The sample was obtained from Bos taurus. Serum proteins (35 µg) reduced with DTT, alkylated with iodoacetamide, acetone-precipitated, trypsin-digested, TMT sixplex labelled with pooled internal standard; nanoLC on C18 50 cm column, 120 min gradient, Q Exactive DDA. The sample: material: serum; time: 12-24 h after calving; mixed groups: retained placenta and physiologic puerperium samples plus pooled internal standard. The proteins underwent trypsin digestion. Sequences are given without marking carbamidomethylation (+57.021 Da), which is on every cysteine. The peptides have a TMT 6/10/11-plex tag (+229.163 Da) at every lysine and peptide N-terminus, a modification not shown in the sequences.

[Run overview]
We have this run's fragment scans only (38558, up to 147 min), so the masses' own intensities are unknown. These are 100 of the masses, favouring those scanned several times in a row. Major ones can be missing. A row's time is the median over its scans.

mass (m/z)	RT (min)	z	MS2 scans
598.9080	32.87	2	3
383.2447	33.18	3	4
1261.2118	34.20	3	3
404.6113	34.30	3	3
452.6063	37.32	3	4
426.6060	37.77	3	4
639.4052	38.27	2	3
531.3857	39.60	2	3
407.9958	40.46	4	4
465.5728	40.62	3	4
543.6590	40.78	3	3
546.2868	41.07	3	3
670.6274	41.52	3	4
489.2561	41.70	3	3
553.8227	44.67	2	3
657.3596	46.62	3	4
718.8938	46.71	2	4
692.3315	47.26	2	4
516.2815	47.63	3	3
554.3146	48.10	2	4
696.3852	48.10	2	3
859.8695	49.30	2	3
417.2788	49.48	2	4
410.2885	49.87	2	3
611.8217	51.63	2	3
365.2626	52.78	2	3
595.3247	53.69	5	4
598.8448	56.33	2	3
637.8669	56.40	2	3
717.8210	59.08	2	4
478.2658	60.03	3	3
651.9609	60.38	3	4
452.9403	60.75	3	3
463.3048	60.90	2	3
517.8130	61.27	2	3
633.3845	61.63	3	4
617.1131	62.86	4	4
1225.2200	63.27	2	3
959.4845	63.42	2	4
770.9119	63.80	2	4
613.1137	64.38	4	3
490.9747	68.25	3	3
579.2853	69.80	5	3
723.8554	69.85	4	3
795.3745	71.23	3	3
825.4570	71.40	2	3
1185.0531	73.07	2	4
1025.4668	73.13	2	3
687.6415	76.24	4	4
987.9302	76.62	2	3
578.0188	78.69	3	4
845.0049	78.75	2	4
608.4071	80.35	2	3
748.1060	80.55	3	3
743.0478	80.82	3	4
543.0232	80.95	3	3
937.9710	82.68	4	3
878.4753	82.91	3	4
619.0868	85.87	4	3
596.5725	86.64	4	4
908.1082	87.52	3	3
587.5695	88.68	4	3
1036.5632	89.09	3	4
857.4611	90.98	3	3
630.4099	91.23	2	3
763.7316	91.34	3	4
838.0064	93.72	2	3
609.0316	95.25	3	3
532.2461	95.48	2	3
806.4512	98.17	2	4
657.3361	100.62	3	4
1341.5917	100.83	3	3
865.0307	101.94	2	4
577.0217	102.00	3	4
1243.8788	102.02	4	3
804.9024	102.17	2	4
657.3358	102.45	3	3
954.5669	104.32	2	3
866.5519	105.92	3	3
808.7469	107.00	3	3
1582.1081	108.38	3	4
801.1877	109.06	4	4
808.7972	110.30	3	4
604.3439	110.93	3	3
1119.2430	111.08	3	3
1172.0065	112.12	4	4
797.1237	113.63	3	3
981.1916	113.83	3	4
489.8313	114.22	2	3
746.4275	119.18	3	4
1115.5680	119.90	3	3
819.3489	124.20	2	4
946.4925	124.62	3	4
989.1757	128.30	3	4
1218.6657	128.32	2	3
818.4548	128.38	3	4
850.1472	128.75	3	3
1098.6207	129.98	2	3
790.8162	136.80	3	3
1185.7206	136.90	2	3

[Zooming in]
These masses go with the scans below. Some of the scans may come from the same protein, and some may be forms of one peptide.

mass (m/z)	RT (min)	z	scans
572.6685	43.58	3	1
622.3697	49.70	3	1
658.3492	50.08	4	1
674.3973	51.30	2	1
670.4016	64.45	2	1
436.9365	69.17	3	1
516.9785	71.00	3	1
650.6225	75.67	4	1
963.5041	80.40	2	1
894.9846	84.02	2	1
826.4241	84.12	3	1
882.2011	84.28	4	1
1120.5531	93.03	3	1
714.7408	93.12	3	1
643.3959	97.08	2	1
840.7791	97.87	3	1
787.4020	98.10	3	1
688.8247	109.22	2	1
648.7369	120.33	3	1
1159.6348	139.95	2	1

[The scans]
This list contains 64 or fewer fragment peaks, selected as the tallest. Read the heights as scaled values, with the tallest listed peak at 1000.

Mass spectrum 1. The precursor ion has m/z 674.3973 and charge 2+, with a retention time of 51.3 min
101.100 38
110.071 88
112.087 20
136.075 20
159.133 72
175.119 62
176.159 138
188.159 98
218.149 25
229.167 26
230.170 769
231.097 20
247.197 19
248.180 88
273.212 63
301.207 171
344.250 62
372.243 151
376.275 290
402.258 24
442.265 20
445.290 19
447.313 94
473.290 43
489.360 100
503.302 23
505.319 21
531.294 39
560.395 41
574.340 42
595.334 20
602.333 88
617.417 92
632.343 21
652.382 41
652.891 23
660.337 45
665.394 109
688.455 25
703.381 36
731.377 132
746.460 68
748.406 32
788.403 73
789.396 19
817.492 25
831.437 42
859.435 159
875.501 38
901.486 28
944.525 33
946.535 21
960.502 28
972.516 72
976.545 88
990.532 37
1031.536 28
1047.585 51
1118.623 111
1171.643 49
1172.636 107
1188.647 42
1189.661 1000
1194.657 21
Leading candidate: AATEALGEK
Posterior probability: 99%
From: Myosin phosphatase Rho-interacting protein (M-RIP, A7Z032)
Assigned peaks: whole tag 230.17 | y1 376.28 | b1 301.21 | b2 372.24 | precursor-H2O++ 665.39 | b4 602.33 | y7 976.55 | b8 972.52 | y5 746.46 | a1 273.21 | a2 344.25 | y8 1047.59 | b3 473.29 | a4 574.34 | y6 875.50 | a8 944.53 | y2 505.32

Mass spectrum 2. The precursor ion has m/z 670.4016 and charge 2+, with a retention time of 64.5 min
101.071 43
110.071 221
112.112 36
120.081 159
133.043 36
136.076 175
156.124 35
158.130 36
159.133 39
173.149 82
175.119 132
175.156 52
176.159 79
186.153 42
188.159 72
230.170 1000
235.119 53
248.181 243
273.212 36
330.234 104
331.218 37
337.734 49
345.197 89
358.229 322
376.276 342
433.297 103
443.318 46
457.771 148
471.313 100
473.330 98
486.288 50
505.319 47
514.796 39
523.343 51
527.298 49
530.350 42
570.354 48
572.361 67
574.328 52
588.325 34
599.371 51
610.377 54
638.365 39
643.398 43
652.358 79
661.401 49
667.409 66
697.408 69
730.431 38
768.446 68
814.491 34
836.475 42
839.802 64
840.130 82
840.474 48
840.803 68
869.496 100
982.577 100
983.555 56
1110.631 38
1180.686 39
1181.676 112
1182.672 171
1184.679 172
Leading candidate: QITASSFK
Posterior probability: 99%
From: Coagulation factor V (F5, Q28107)
Assigned peaks: whole tag 230.17 | y1 376.28 | b1 358.23 | immonium F 120.08 | a1 330.23 | b2 471.31 | y6 869.50 | y7 982.58 | y4 697.41 | y5 768.45 | b3 572.36 | y3 610.38 | y2 523.34 | precursor-H2O++ 661.40 | a2 443.32 | immonium Q 101.07 | b4 643.40 | b5 730.43

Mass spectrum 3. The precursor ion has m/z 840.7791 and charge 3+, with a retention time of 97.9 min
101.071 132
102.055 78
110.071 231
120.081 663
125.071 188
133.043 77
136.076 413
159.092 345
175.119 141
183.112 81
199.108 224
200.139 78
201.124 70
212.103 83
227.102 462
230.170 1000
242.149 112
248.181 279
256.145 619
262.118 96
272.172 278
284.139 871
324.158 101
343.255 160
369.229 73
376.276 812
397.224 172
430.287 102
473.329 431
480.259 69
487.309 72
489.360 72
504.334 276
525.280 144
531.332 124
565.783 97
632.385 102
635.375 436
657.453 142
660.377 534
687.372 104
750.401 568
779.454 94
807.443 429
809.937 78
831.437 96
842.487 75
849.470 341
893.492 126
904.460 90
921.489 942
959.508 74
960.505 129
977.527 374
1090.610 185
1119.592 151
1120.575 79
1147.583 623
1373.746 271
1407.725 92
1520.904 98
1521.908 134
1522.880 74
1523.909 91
Leading candidate: LSTEFNPEPWIQVDMQK
Posterior probability: 99%
From: Coagulation factor V (F5, Q28107)
Assigned peaks: whole tag 230.17 | b6 921.49 | PW internal 284.14 | y1 376.28 | immonium F 120.08 | b8 1147.58 | PW-CO internal 256.15 | y4 750.40 | b4 660.38 | PE internal 227.10 | y3 635.38 | b5 807.44 | y6 977.53 | immonium W 159.09 | y5 849.47 | y2 504.33 | y9 1373.75 | PE-CO internal 199.11 | y7 1090.61 | PWI internal 397.22 | b1 343.26 | a8 1119.59 | PWIQ internal 525.28 | immonium Q 101.07 | y6-NH3 960.51 | a6 893.49 | b3 531.33 | IQ internal 242.15 | y9++ 687.37 | b2 430.29 | a4 632.39 | FN internal 262.12 | a5 779.45 | b6-NH3 904.46 | NP internal 212.10 | immonium E 102.06 | y2-NH3 487.31 | y6-H2O++ 480.26

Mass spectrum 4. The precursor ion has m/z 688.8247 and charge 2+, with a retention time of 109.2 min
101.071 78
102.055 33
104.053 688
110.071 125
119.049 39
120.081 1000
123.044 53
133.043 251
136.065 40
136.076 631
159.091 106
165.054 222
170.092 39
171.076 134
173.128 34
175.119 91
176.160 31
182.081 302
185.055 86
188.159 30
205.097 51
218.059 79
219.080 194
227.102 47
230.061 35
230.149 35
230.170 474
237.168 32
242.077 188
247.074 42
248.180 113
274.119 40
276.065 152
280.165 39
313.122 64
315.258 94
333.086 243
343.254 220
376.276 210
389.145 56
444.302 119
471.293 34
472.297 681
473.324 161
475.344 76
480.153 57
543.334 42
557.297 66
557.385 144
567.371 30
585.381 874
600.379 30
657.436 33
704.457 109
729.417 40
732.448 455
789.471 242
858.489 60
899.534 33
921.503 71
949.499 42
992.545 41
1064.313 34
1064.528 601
Leading candidate: LELFGCDMY
Posterior probability: 99%
From: Coagulation factor V (F5, Q28107)
Assigned peaks: immonium F 120.08 | b3 585.38 | immonium M 104.05 | b2 472.30 | immonium Y 136.08 | b7 1064.53 | whole tag 230.17 | b4 732.45 | y1 182.08 | immonium C(cam) 133.04 | GCD internal 333.09 | b5 789.47 | b1 343.25 | DM-CO internal 219.08 | CD internal 276.07 | a3 557.39 | a2 444.30 | a4 704.46 | a1 315.26 | GC internal 218.06 | a6 921.50 | y2 313.12 | FGCD internal 480.15 | FG internal 205.10 | b6 949.50 | DM internal 247.07 | immonium E 102.06 | b3-H2O 567.37

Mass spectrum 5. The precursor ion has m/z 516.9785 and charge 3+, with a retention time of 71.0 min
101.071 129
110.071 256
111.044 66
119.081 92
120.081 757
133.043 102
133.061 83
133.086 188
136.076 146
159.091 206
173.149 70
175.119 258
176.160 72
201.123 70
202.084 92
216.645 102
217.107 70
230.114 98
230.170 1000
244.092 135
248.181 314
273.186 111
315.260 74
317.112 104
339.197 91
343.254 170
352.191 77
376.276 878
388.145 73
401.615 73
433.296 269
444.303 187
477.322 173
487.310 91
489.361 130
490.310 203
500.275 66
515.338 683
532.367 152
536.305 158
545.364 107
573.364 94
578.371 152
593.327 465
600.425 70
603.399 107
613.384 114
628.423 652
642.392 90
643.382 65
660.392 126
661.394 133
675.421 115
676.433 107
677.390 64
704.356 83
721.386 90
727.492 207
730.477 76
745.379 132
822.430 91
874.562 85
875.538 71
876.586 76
Leading candidate: ITAIVTQGCK
Posterior probability: 99%
From: Coagulation factor V (F5, Q28107)
Assigned peaks: whole tag 230.17 | y1 376.28 | b3 515.34 | b4 628.42 | y3 593.33 | b5 727.49 | b2 444.30 | b1 343.25 | y2 536.31 | immonium Q 101.07 | immonium C(cam) 133.04 | y5 822.43 | y4 721.39 | y4-NH3 704.36 | a1 315.26 | a4 600.43

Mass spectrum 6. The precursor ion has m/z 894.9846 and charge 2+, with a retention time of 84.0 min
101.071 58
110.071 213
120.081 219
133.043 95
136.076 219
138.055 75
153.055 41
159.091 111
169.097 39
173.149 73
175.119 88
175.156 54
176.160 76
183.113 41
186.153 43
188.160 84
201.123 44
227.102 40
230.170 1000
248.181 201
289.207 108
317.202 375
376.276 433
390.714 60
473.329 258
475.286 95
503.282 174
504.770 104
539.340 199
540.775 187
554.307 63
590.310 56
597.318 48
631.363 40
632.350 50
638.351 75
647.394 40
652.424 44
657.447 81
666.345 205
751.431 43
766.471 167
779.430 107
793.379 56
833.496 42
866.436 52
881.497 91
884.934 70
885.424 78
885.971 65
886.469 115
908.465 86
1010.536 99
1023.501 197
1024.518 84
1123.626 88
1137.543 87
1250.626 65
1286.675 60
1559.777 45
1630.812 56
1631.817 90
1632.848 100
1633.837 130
Leading candidate: SWYIEDNIYK
Posterior probability: 99%
From: Coagulation factor V (F5, Q28107)
Assigned peaks: whole tag 230.17 | y1 376.28 | b1 317.20 | immonium Y 136.08 | b3 666.35 | y2 539.34 | b6 1023.50 | b2 503.28 | y4 766.47 | precursor-NH3++ 886.47 | immonium W 159.09 | a1 289.21 | b4 779.43 | y6 1010.54 | a2 475.29 | y5 881.50 | y7 1123.63 | b7 1137.54 | b5 908.47 | a3 638.35 | precursor-H2O++ 885.97 | b8 1250.63 | y8 1286.68 | y3 652.42 | a4 751.43

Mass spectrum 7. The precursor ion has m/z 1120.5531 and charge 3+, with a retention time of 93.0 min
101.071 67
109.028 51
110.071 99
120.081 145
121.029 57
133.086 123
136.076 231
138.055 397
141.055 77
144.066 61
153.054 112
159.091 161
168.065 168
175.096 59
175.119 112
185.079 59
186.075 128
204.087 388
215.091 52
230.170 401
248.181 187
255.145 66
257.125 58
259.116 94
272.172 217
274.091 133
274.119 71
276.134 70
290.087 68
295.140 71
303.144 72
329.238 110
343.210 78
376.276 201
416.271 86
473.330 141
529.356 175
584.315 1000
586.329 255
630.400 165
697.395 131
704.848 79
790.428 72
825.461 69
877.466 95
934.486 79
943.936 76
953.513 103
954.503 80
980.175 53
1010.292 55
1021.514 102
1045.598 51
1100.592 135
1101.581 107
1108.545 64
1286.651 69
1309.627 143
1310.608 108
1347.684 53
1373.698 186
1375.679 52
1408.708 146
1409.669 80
Leading candidate: VSITCSGSSN(+0.98)NIGRYSVGWYQQVPGSGLR
Posterior probability: 35%
Other possibilities: VSITCSGSSNN(+0.98)IGRYSVGWYQQVPGSGLR (prob. 30%); VSITCSGSSNNIGRYSVGWYQQVPGSGLR at M+1 (prob. 20%)
From: Ig lamda chain variable region (A0A6B9SEF7)
Assigned peaks (best match): whole tag 230.17 | y6 586.33 | immonium Y 136.08 | b3 529.36 | b4 630.40 | immonium W 159.09 | y1 175.12 | b1 329.24 | b8 1021.51 | b6 877.47 | b2 416.27 | b7 934.49 | y7++ 343.21 | b5 790.43 | immonium Q 101.07 | b9 1108.55 | y12 1347.68

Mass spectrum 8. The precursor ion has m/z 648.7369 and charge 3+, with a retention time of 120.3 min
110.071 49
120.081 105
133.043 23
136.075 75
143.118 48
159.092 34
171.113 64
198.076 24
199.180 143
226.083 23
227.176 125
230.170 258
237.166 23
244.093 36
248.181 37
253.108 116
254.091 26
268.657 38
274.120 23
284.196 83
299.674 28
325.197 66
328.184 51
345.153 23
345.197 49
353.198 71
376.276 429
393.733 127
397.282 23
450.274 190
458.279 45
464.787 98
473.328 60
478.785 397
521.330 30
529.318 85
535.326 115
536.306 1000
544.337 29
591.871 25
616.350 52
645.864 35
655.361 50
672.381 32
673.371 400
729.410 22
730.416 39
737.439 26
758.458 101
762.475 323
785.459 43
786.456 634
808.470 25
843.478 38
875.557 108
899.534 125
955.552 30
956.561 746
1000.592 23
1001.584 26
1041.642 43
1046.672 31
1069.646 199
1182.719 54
Leading candidate: DLASGLIGLLLICK
Posterior probability: 99%
From: Coagulation factor V (F5, Q28107)
Assigned peaks: y2 536.31 | b8 956.56 | b6 786.46 | y1 376.28 | b5 673.37 | y4 762.48 | whole tag 230.17 | b9 1069.65 | LI-CO internal 199.18 | b7 899.53 | LI internal 227.18 | y5 875.56 | a6 758.46 | b3 529.32 | GLI internal 284.20 | y3++ 325.20 | GL internal 171.11 | b10 1182.72 | b4 616.35 | b5-H2O 655.36 | b1 345.20 | GL-CO internal 143.12 | b2 458.28 | y2++ 268.66 | immonium C(cam) 133.04 | IC internal 274.12 | LIGL internal 397.28

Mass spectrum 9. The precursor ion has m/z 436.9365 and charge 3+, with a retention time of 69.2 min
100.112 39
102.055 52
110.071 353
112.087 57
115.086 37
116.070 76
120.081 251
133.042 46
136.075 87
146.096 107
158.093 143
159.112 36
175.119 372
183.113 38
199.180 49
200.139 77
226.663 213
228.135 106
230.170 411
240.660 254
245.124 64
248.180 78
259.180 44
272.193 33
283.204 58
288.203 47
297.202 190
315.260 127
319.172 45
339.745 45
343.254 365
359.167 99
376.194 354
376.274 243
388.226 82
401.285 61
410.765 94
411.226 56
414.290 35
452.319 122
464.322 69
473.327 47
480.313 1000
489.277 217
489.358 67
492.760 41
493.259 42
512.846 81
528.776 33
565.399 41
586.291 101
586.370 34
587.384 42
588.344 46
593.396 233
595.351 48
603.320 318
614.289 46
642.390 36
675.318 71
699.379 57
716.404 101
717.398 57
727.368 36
Leading candidate: LHLLNLGGSR
Posterior probability: 99%
From: Coagulation factor V (F5, Q28107)
Assigned peaks: b2 480.31 | whole tag 230.17 | y1 175.12 | b1 343.25 | y4 376.19 | immonium H 110.07 | y6 603.32 | b2++ 240.66 | b3 593.40 | y5 489.28 | b3++ 297.20 | y1-NH3 158.09 | a1 315.26 | a2 452.32 | LN internal 228.14 | y6-NH3 586.29 | y7 716.40 | y4-NH3 359.17 | b5++ 410.77 | LN-CO internal 200.14 | y2-NH3 245.12 | y7-NH3 699.38 | immonium R-NH3 112.09 | y3 319.17 | a3 565.40

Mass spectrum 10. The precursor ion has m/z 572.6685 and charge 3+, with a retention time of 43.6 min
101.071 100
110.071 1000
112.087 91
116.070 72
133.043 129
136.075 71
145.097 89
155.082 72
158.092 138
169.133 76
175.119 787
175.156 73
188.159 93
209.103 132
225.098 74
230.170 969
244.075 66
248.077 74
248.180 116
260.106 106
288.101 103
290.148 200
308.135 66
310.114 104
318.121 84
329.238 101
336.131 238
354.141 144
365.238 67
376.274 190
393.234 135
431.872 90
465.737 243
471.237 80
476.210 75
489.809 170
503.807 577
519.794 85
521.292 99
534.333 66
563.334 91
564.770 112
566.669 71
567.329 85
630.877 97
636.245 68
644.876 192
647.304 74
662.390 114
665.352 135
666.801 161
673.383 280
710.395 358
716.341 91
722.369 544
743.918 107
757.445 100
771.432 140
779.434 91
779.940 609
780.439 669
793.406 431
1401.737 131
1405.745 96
Leading candidate: YQQKPGQGPVR
Posterior probability: 99%
From: Ig-like domain-containing protein (A0AAA9SGJ8)
Assigned peaks: whole tag 230.17 | y1 175.12 | b4++ 503.81 | y7 710.40 | b8++ 673.38 | b7++ 644.88 | y1-NH3 158.09 | b1 393.23 | y10++ 662.39 | immonium Q 101.07 | b2 521.29 | immonium R-NH3 112.09 | immonium Y 136.08 | precursor-H2O+++ 566.67 | a1 365.24 | y8++ 534.33

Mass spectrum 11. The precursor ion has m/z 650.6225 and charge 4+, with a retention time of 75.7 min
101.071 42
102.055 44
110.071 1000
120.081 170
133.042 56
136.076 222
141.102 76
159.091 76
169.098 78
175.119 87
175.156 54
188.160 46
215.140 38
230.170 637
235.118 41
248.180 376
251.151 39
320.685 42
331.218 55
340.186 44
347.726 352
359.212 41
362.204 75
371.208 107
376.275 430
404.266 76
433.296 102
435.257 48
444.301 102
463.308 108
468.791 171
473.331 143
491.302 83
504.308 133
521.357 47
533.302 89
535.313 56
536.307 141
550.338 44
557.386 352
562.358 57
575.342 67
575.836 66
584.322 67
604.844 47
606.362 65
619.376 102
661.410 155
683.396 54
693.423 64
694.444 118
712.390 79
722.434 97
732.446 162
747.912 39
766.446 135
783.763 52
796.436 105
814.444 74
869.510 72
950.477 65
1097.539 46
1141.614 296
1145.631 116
Leading candidate: TLLHLEAPAAGSPLEHAGLDK at M+1
Posterior probability: 99%
From: Coagulation factor V (F5, Q28107)
Assigned peaks: immonium H 110.07 | whole tag 230.17 | y1 376.28 | b4++ 347.73 | b3 557.39 | b6++ 468.79 | y5 732.45 | y4 661.41 | b7++ 504.31 | b4 694.44 | y14++ 796.44 | b2 444.30 | y2 491.30 | y12++ 712.39 | AP internal 169.10 | b5++ 404.27 | AP-CO internal 141.10 | y6 869.51 | b1 331.22 | y6++ 435.26 | y9++ 604.84 | PLE internal 340.19 | immonium E 102.06 | y13++ 747.91 | LH internal 251.15

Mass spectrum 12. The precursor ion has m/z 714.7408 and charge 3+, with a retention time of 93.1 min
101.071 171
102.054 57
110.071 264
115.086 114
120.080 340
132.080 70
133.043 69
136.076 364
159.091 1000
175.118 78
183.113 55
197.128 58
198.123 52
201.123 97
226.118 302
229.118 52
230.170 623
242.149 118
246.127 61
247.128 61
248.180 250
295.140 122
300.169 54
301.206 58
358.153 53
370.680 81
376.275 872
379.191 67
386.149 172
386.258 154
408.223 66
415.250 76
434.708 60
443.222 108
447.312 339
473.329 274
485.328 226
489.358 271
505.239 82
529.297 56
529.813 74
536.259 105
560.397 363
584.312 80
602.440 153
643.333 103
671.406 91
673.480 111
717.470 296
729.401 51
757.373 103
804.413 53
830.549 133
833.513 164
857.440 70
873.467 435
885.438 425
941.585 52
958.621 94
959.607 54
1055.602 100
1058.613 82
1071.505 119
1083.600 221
Leading candidate: ANNNNQWLQIDLLK
Posterior probability: 99%
From: Coagulation factor V (F5, Q28107)
Assigned peaks: immonium W 159.09 | y1 376.28 | whole tag 230.17 | b6 885.44 | y4 717.47 | y2 489.36 | immonium Q 101.07 | y3 602.44 | y5 830.55 | b7 1071.51 | b5 757.37 | b4 643.33 | y6 958.62 | b2 415.25 | a6 857.44 | b1 301.21 | b3 529.30 | y6-NH3 941.59
Probable co-eluting peptide: GVVWSDPLPQCIIAK (3+, m/z 714.41): b2 386.26 | y2 447.31 | b3 485.33 | y3 560.40 | b4 671.41 | y4 673.48 | y5 833.51 | b6 873.47 | y7 1058.61 | b8 1083.60

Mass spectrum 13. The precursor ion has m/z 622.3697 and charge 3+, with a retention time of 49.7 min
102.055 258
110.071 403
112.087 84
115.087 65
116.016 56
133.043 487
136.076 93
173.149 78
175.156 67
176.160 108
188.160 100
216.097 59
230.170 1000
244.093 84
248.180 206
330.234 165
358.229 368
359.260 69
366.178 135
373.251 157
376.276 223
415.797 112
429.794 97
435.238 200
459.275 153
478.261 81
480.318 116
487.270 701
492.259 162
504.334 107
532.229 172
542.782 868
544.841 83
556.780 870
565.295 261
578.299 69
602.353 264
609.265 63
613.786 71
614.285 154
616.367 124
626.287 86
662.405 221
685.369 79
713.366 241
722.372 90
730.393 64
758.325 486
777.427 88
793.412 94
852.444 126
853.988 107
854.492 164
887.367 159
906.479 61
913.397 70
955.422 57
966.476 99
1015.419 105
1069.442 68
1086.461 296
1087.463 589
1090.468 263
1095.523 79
Leading candidate: KGTLTEDGTQK
Posterior probability: 90%
From: Coagulation factor V (F5, Q28107)
Assigned peaks: whole tag 230.17 | b7++ 602.35 | immonium E 102.06 | y1 376.28 | y4 662.41 | b3++ 373.25 | precursor-H2O+++ 616.37 | b5++ 480.32 | y2 504.33 | b4++ 429.79 | y5 777.43 | b6++ 544.84 | y6 906.48

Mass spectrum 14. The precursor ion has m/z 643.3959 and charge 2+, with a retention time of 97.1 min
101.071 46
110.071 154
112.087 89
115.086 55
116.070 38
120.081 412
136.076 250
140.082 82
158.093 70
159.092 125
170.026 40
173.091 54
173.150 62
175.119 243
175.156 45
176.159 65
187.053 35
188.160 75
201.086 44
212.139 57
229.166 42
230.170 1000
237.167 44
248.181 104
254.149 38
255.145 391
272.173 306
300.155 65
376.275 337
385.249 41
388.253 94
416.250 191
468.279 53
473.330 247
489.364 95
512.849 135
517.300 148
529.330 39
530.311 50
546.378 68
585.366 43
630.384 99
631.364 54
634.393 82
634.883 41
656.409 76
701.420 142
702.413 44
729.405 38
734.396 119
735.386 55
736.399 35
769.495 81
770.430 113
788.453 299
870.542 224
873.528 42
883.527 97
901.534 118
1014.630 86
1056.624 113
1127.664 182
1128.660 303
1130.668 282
Leading candidate: WTIASLIPR
Posterior probability: 99%
From: Coagulation factor V (F5, Q28107)
Assigned peaks: whole tag 230.17 | y2-NH3 255.15 | y2 272.17 | b5 788.45 | y1 175.12 | y8 870.54 | b1 416.25 | b2 517.30 | b4 701.42 | immonium W 159.09 | b6 901.53 | b3 630.38 | b6-H2O 883.53 | a1 388.25 | immonium R-NH3 112.09 | b7 1014.63 | precursor-H2O++ 634.39 | y7 769.50 | y6 656.41 | y1-NH3 158.09 | precursor-NH3++ 634.88

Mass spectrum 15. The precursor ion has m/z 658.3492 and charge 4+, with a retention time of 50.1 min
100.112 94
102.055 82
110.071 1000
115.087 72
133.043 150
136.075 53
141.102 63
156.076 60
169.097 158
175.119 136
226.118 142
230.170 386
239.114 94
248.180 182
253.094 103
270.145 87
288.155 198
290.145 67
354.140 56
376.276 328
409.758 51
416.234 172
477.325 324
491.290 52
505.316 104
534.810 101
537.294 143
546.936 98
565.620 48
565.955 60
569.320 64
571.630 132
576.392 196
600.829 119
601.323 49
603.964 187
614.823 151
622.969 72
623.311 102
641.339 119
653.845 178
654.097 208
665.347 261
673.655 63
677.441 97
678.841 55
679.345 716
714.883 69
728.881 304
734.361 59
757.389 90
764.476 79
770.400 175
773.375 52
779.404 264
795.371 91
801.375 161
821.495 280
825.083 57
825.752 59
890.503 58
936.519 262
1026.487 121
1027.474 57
Leading candidate: SKGSYSCEVTHDGSTVTK
Posterior probability: 75%
Assigned peaks: immonium H 110.07 | b8++ 679.35 | whole tag 230.17 | y1 376.28 | y2 477.33 | b9++ 728.88 | y6 821.50 | b10++ 779.40 | y7 936.52 | precursor-NH3++++ 654.10 | STV internal 288.16 | y3 576.39 | b12+++ 603.96 | precursor-H2O++++ 653.85 | b10-H2O++ 770.40 | b7++ 614.82 | immonium C(cam) 133.04 | y8++ 537.29 | HD internal 253.09 | b6++ 534.81 | y4 677.44 | TH internal 239.11 | STV-H2O internal 270.15 | immonium E 102.06 | y5 764.48 | b13+++ 622.97 | b11+++ isotope 565.96 | THD internal 354.14 | immonium Y 136.08 | y12-NH3++ 773.38 | b5++ 491.29 | b4++ 409.76 | b11+++ 565.62

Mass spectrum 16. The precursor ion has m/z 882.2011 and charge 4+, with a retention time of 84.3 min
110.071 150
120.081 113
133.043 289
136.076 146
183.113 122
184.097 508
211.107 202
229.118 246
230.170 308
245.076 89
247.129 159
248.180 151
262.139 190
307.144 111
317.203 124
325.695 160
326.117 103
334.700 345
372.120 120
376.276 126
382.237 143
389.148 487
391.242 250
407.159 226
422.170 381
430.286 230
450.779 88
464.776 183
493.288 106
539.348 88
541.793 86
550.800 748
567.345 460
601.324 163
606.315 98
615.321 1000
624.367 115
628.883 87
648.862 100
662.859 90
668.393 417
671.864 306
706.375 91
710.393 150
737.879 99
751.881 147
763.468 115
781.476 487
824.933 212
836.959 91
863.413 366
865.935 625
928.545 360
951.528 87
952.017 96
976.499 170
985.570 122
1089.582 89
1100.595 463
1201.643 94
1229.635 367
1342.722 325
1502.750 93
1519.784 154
Leading candidate: ITCSGDLLDEQYTQWYQQKPGQGPVR
Posterior probability: 60%
From: Ig-like domain-containing protein (A0AAA9SGJ8), if the peptide is right
Assigned peaks: b6 863.41 | whole tag 230.17 | immonium C(cam) 133.04 | b7 976.50 | y7 710.39 | immonium Y 136.08 | y12++ 836.96 | b8 1089.58

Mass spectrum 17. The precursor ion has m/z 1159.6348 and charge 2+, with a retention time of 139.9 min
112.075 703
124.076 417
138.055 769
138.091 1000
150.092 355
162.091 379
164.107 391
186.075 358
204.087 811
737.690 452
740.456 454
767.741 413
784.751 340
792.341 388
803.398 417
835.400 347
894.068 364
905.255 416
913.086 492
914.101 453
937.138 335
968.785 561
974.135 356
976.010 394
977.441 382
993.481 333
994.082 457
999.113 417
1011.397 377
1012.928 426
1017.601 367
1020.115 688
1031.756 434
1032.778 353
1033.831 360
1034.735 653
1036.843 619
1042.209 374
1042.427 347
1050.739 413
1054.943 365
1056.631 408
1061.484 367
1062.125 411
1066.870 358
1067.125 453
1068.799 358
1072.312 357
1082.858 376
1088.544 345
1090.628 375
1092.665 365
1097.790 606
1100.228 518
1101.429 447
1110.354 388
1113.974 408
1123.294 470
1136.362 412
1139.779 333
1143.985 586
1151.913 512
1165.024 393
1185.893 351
Leading candidate: unassigned

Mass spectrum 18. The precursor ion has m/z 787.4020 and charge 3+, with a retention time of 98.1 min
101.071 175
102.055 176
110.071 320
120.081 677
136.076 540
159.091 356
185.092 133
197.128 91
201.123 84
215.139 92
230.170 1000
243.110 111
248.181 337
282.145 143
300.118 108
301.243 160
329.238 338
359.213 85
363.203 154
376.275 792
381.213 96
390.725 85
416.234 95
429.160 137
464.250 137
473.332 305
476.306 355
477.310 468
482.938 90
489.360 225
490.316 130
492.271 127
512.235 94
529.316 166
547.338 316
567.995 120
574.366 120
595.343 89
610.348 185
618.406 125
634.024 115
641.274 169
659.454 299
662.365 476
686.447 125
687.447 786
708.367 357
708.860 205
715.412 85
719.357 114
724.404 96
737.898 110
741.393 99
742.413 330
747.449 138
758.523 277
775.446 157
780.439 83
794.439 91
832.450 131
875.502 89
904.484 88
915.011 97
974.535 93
Leading candidate: YYYIAAEEISWDYSK at M+1
Posterior probability: 35%
From: Coagulation factor V (F5, Q28107), if the peptide is right
Assigned peaks: whole tag 230.17 | y1 376.28 | immonium Y 136.08 | immonium W 159.09 | immonium E 102.06 | y5++ 464.25 | b4 832.45 | b3 719.36 | y4 741.39 | b6 974.54

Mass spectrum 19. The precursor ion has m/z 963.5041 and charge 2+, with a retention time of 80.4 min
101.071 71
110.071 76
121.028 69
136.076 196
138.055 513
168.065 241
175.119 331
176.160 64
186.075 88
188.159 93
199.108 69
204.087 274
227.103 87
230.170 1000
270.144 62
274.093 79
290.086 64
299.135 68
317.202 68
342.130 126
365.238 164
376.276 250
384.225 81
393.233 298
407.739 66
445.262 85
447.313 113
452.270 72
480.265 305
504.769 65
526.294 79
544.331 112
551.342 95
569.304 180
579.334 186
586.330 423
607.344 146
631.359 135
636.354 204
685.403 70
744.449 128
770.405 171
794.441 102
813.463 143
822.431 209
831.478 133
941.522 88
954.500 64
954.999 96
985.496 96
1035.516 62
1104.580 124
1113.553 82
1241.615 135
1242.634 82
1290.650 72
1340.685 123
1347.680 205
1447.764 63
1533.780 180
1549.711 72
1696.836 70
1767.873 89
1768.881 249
Leading candidate: YSVGWYQQVPGSGLR
Posterior probability: 99%
From: Ig lamda chain variable region (A0A6B9SEF7)
Assigned peaks: whole tag 230.17 | y6 586.33 | y1 175.12 | b2 480.27 | b1 393.23 | b5 822.43 | y12 1347.68 | b4 636.35 | immonium Y 136.08 | b3 579.33 | y14 1533.78 | y6-NH3 569.30 | a1 365.24 | y8 813.46 | b8 1241.62 | y10 1104.58 | b9 1340.69 | a5 794.44 | precursor-NH3++ 955.00 | b6 985.50 | a3 551.34 | y9 941.52 | b7 1113.55 | a2 452.27 | y11 1290.65 | immonium Q 101.07 | y7 685.40 | PGSG internal 299.14 | precursor-H2O++ 954.50

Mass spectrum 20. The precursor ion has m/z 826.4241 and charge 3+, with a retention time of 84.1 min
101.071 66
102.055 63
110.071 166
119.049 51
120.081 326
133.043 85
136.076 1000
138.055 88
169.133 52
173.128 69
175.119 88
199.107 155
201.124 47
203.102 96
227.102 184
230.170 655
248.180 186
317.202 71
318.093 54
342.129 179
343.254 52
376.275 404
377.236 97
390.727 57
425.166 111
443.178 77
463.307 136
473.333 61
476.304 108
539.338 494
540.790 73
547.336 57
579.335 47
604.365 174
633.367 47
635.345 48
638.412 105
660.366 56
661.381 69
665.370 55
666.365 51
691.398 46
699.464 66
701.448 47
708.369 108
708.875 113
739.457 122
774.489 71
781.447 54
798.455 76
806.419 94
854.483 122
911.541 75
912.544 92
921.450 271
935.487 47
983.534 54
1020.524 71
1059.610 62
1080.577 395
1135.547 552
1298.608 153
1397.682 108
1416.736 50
Leading candidate: FVQSDDVDYVPEDTVYK
Posterior probability: 99%
From: Coagulation factor V (F5, Q28107)
Assigned peaks: immonium Y 136.08 | whole tag 230.17 | b8 1135.55 | y2 539.34 | y1 376.28 | y7 1080.58 | immonium F 120.08 | b6 921.45 | PE internal 227.10 | PED internal 342.13 | b3 604.37 | PE-CO internal 199.11 | b9 1298.61 | y5 854.48 | y4 739.46 | b10 1397.68 | b2 476.30 | y3 638.41 | b1 377.24 | b5 806.42 | PEDT internal 443.18 | y7++ 540.79 | b7 1020.52 | TV-CO internal 173.13 | immonium Q 101.07 | immonium E 102.06 | SDD internal 318.09 | y6 983.53 | TV internal 201.12 | b4 691.40

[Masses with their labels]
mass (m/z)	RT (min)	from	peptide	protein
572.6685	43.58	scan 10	YQQKPGQGPVR	Ig-like domain-containing protein (A0AAA9SGJ8)
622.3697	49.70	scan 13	KGTLTEDGTQK	F5
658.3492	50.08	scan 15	SKGSYSCEVTHDGSTVTK (uncertain)	-
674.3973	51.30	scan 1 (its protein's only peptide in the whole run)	AATEALGEK	M-RIP (rests on one peptide)
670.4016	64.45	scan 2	QITASSFK	F5
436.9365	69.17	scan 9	LHLLNLGGSR	F5
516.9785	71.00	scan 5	ITAIVTQGCK	F5
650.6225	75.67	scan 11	TLLHLEAPAAGSPLEHAGLDK at M+1	F5
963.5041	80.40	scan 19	YSVGWYQQVPGSGLR	Ig lamda chain variable region (A0A6B9SEF7)
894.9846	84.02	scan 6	SWYIEDNIYK	F5
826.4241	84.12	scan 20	FVQSDDVDYVPEDTVYK	F5
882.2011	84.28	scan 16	ITCSGDLLDEQYTQWYQQKPGQGPVR (uncertain)	Ig-like domain-containing protein (A0AAA9SGJ8), if the peptide is right
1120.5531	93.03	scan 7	VSITCSGSSN(+0.98)NIGRYSVGWYQQVPGSGLR (uncertain)	Ig lamda chain variable region (A0A6B9SEF7)
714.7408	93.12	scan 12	ANNNNQWLQIDLLK	F5
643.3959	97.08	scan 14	WTIASLIPR	F5
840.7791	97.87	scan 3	LSTEFNPEPWIQVDMQK	F5
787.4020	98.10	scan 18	YYYIAAEEISWDYSK at M+1 (only a guess)	F5, if the peptide is right
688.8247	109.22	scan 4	LELFGCDMY	F5
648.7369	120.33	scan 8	DLASGLIGLLLICK	F5
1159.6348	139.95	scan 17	unlabelled	-

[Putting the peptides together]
- Scans 2, 3, 4, 5, 6, 8, 9, 11, 12, 13, 14 and 20: 12 peptides of Coagulation factor V (F5, Q28107). These scans cover residues 195-205, 306-314, 513-526, 555-564, 801-821, 1587-1603, 1815-1824, 1940-1956, 2068-2075, 2103-2116, 2120-2129 and 2203-2211 of its 2211 residues. Scan 18 may belong here too.
- Scans 7 and 19: 2 peptides of Ig lamda chain variable region (A0A6B9SEF7). These scans cover residues 20-48 of its 113 residues.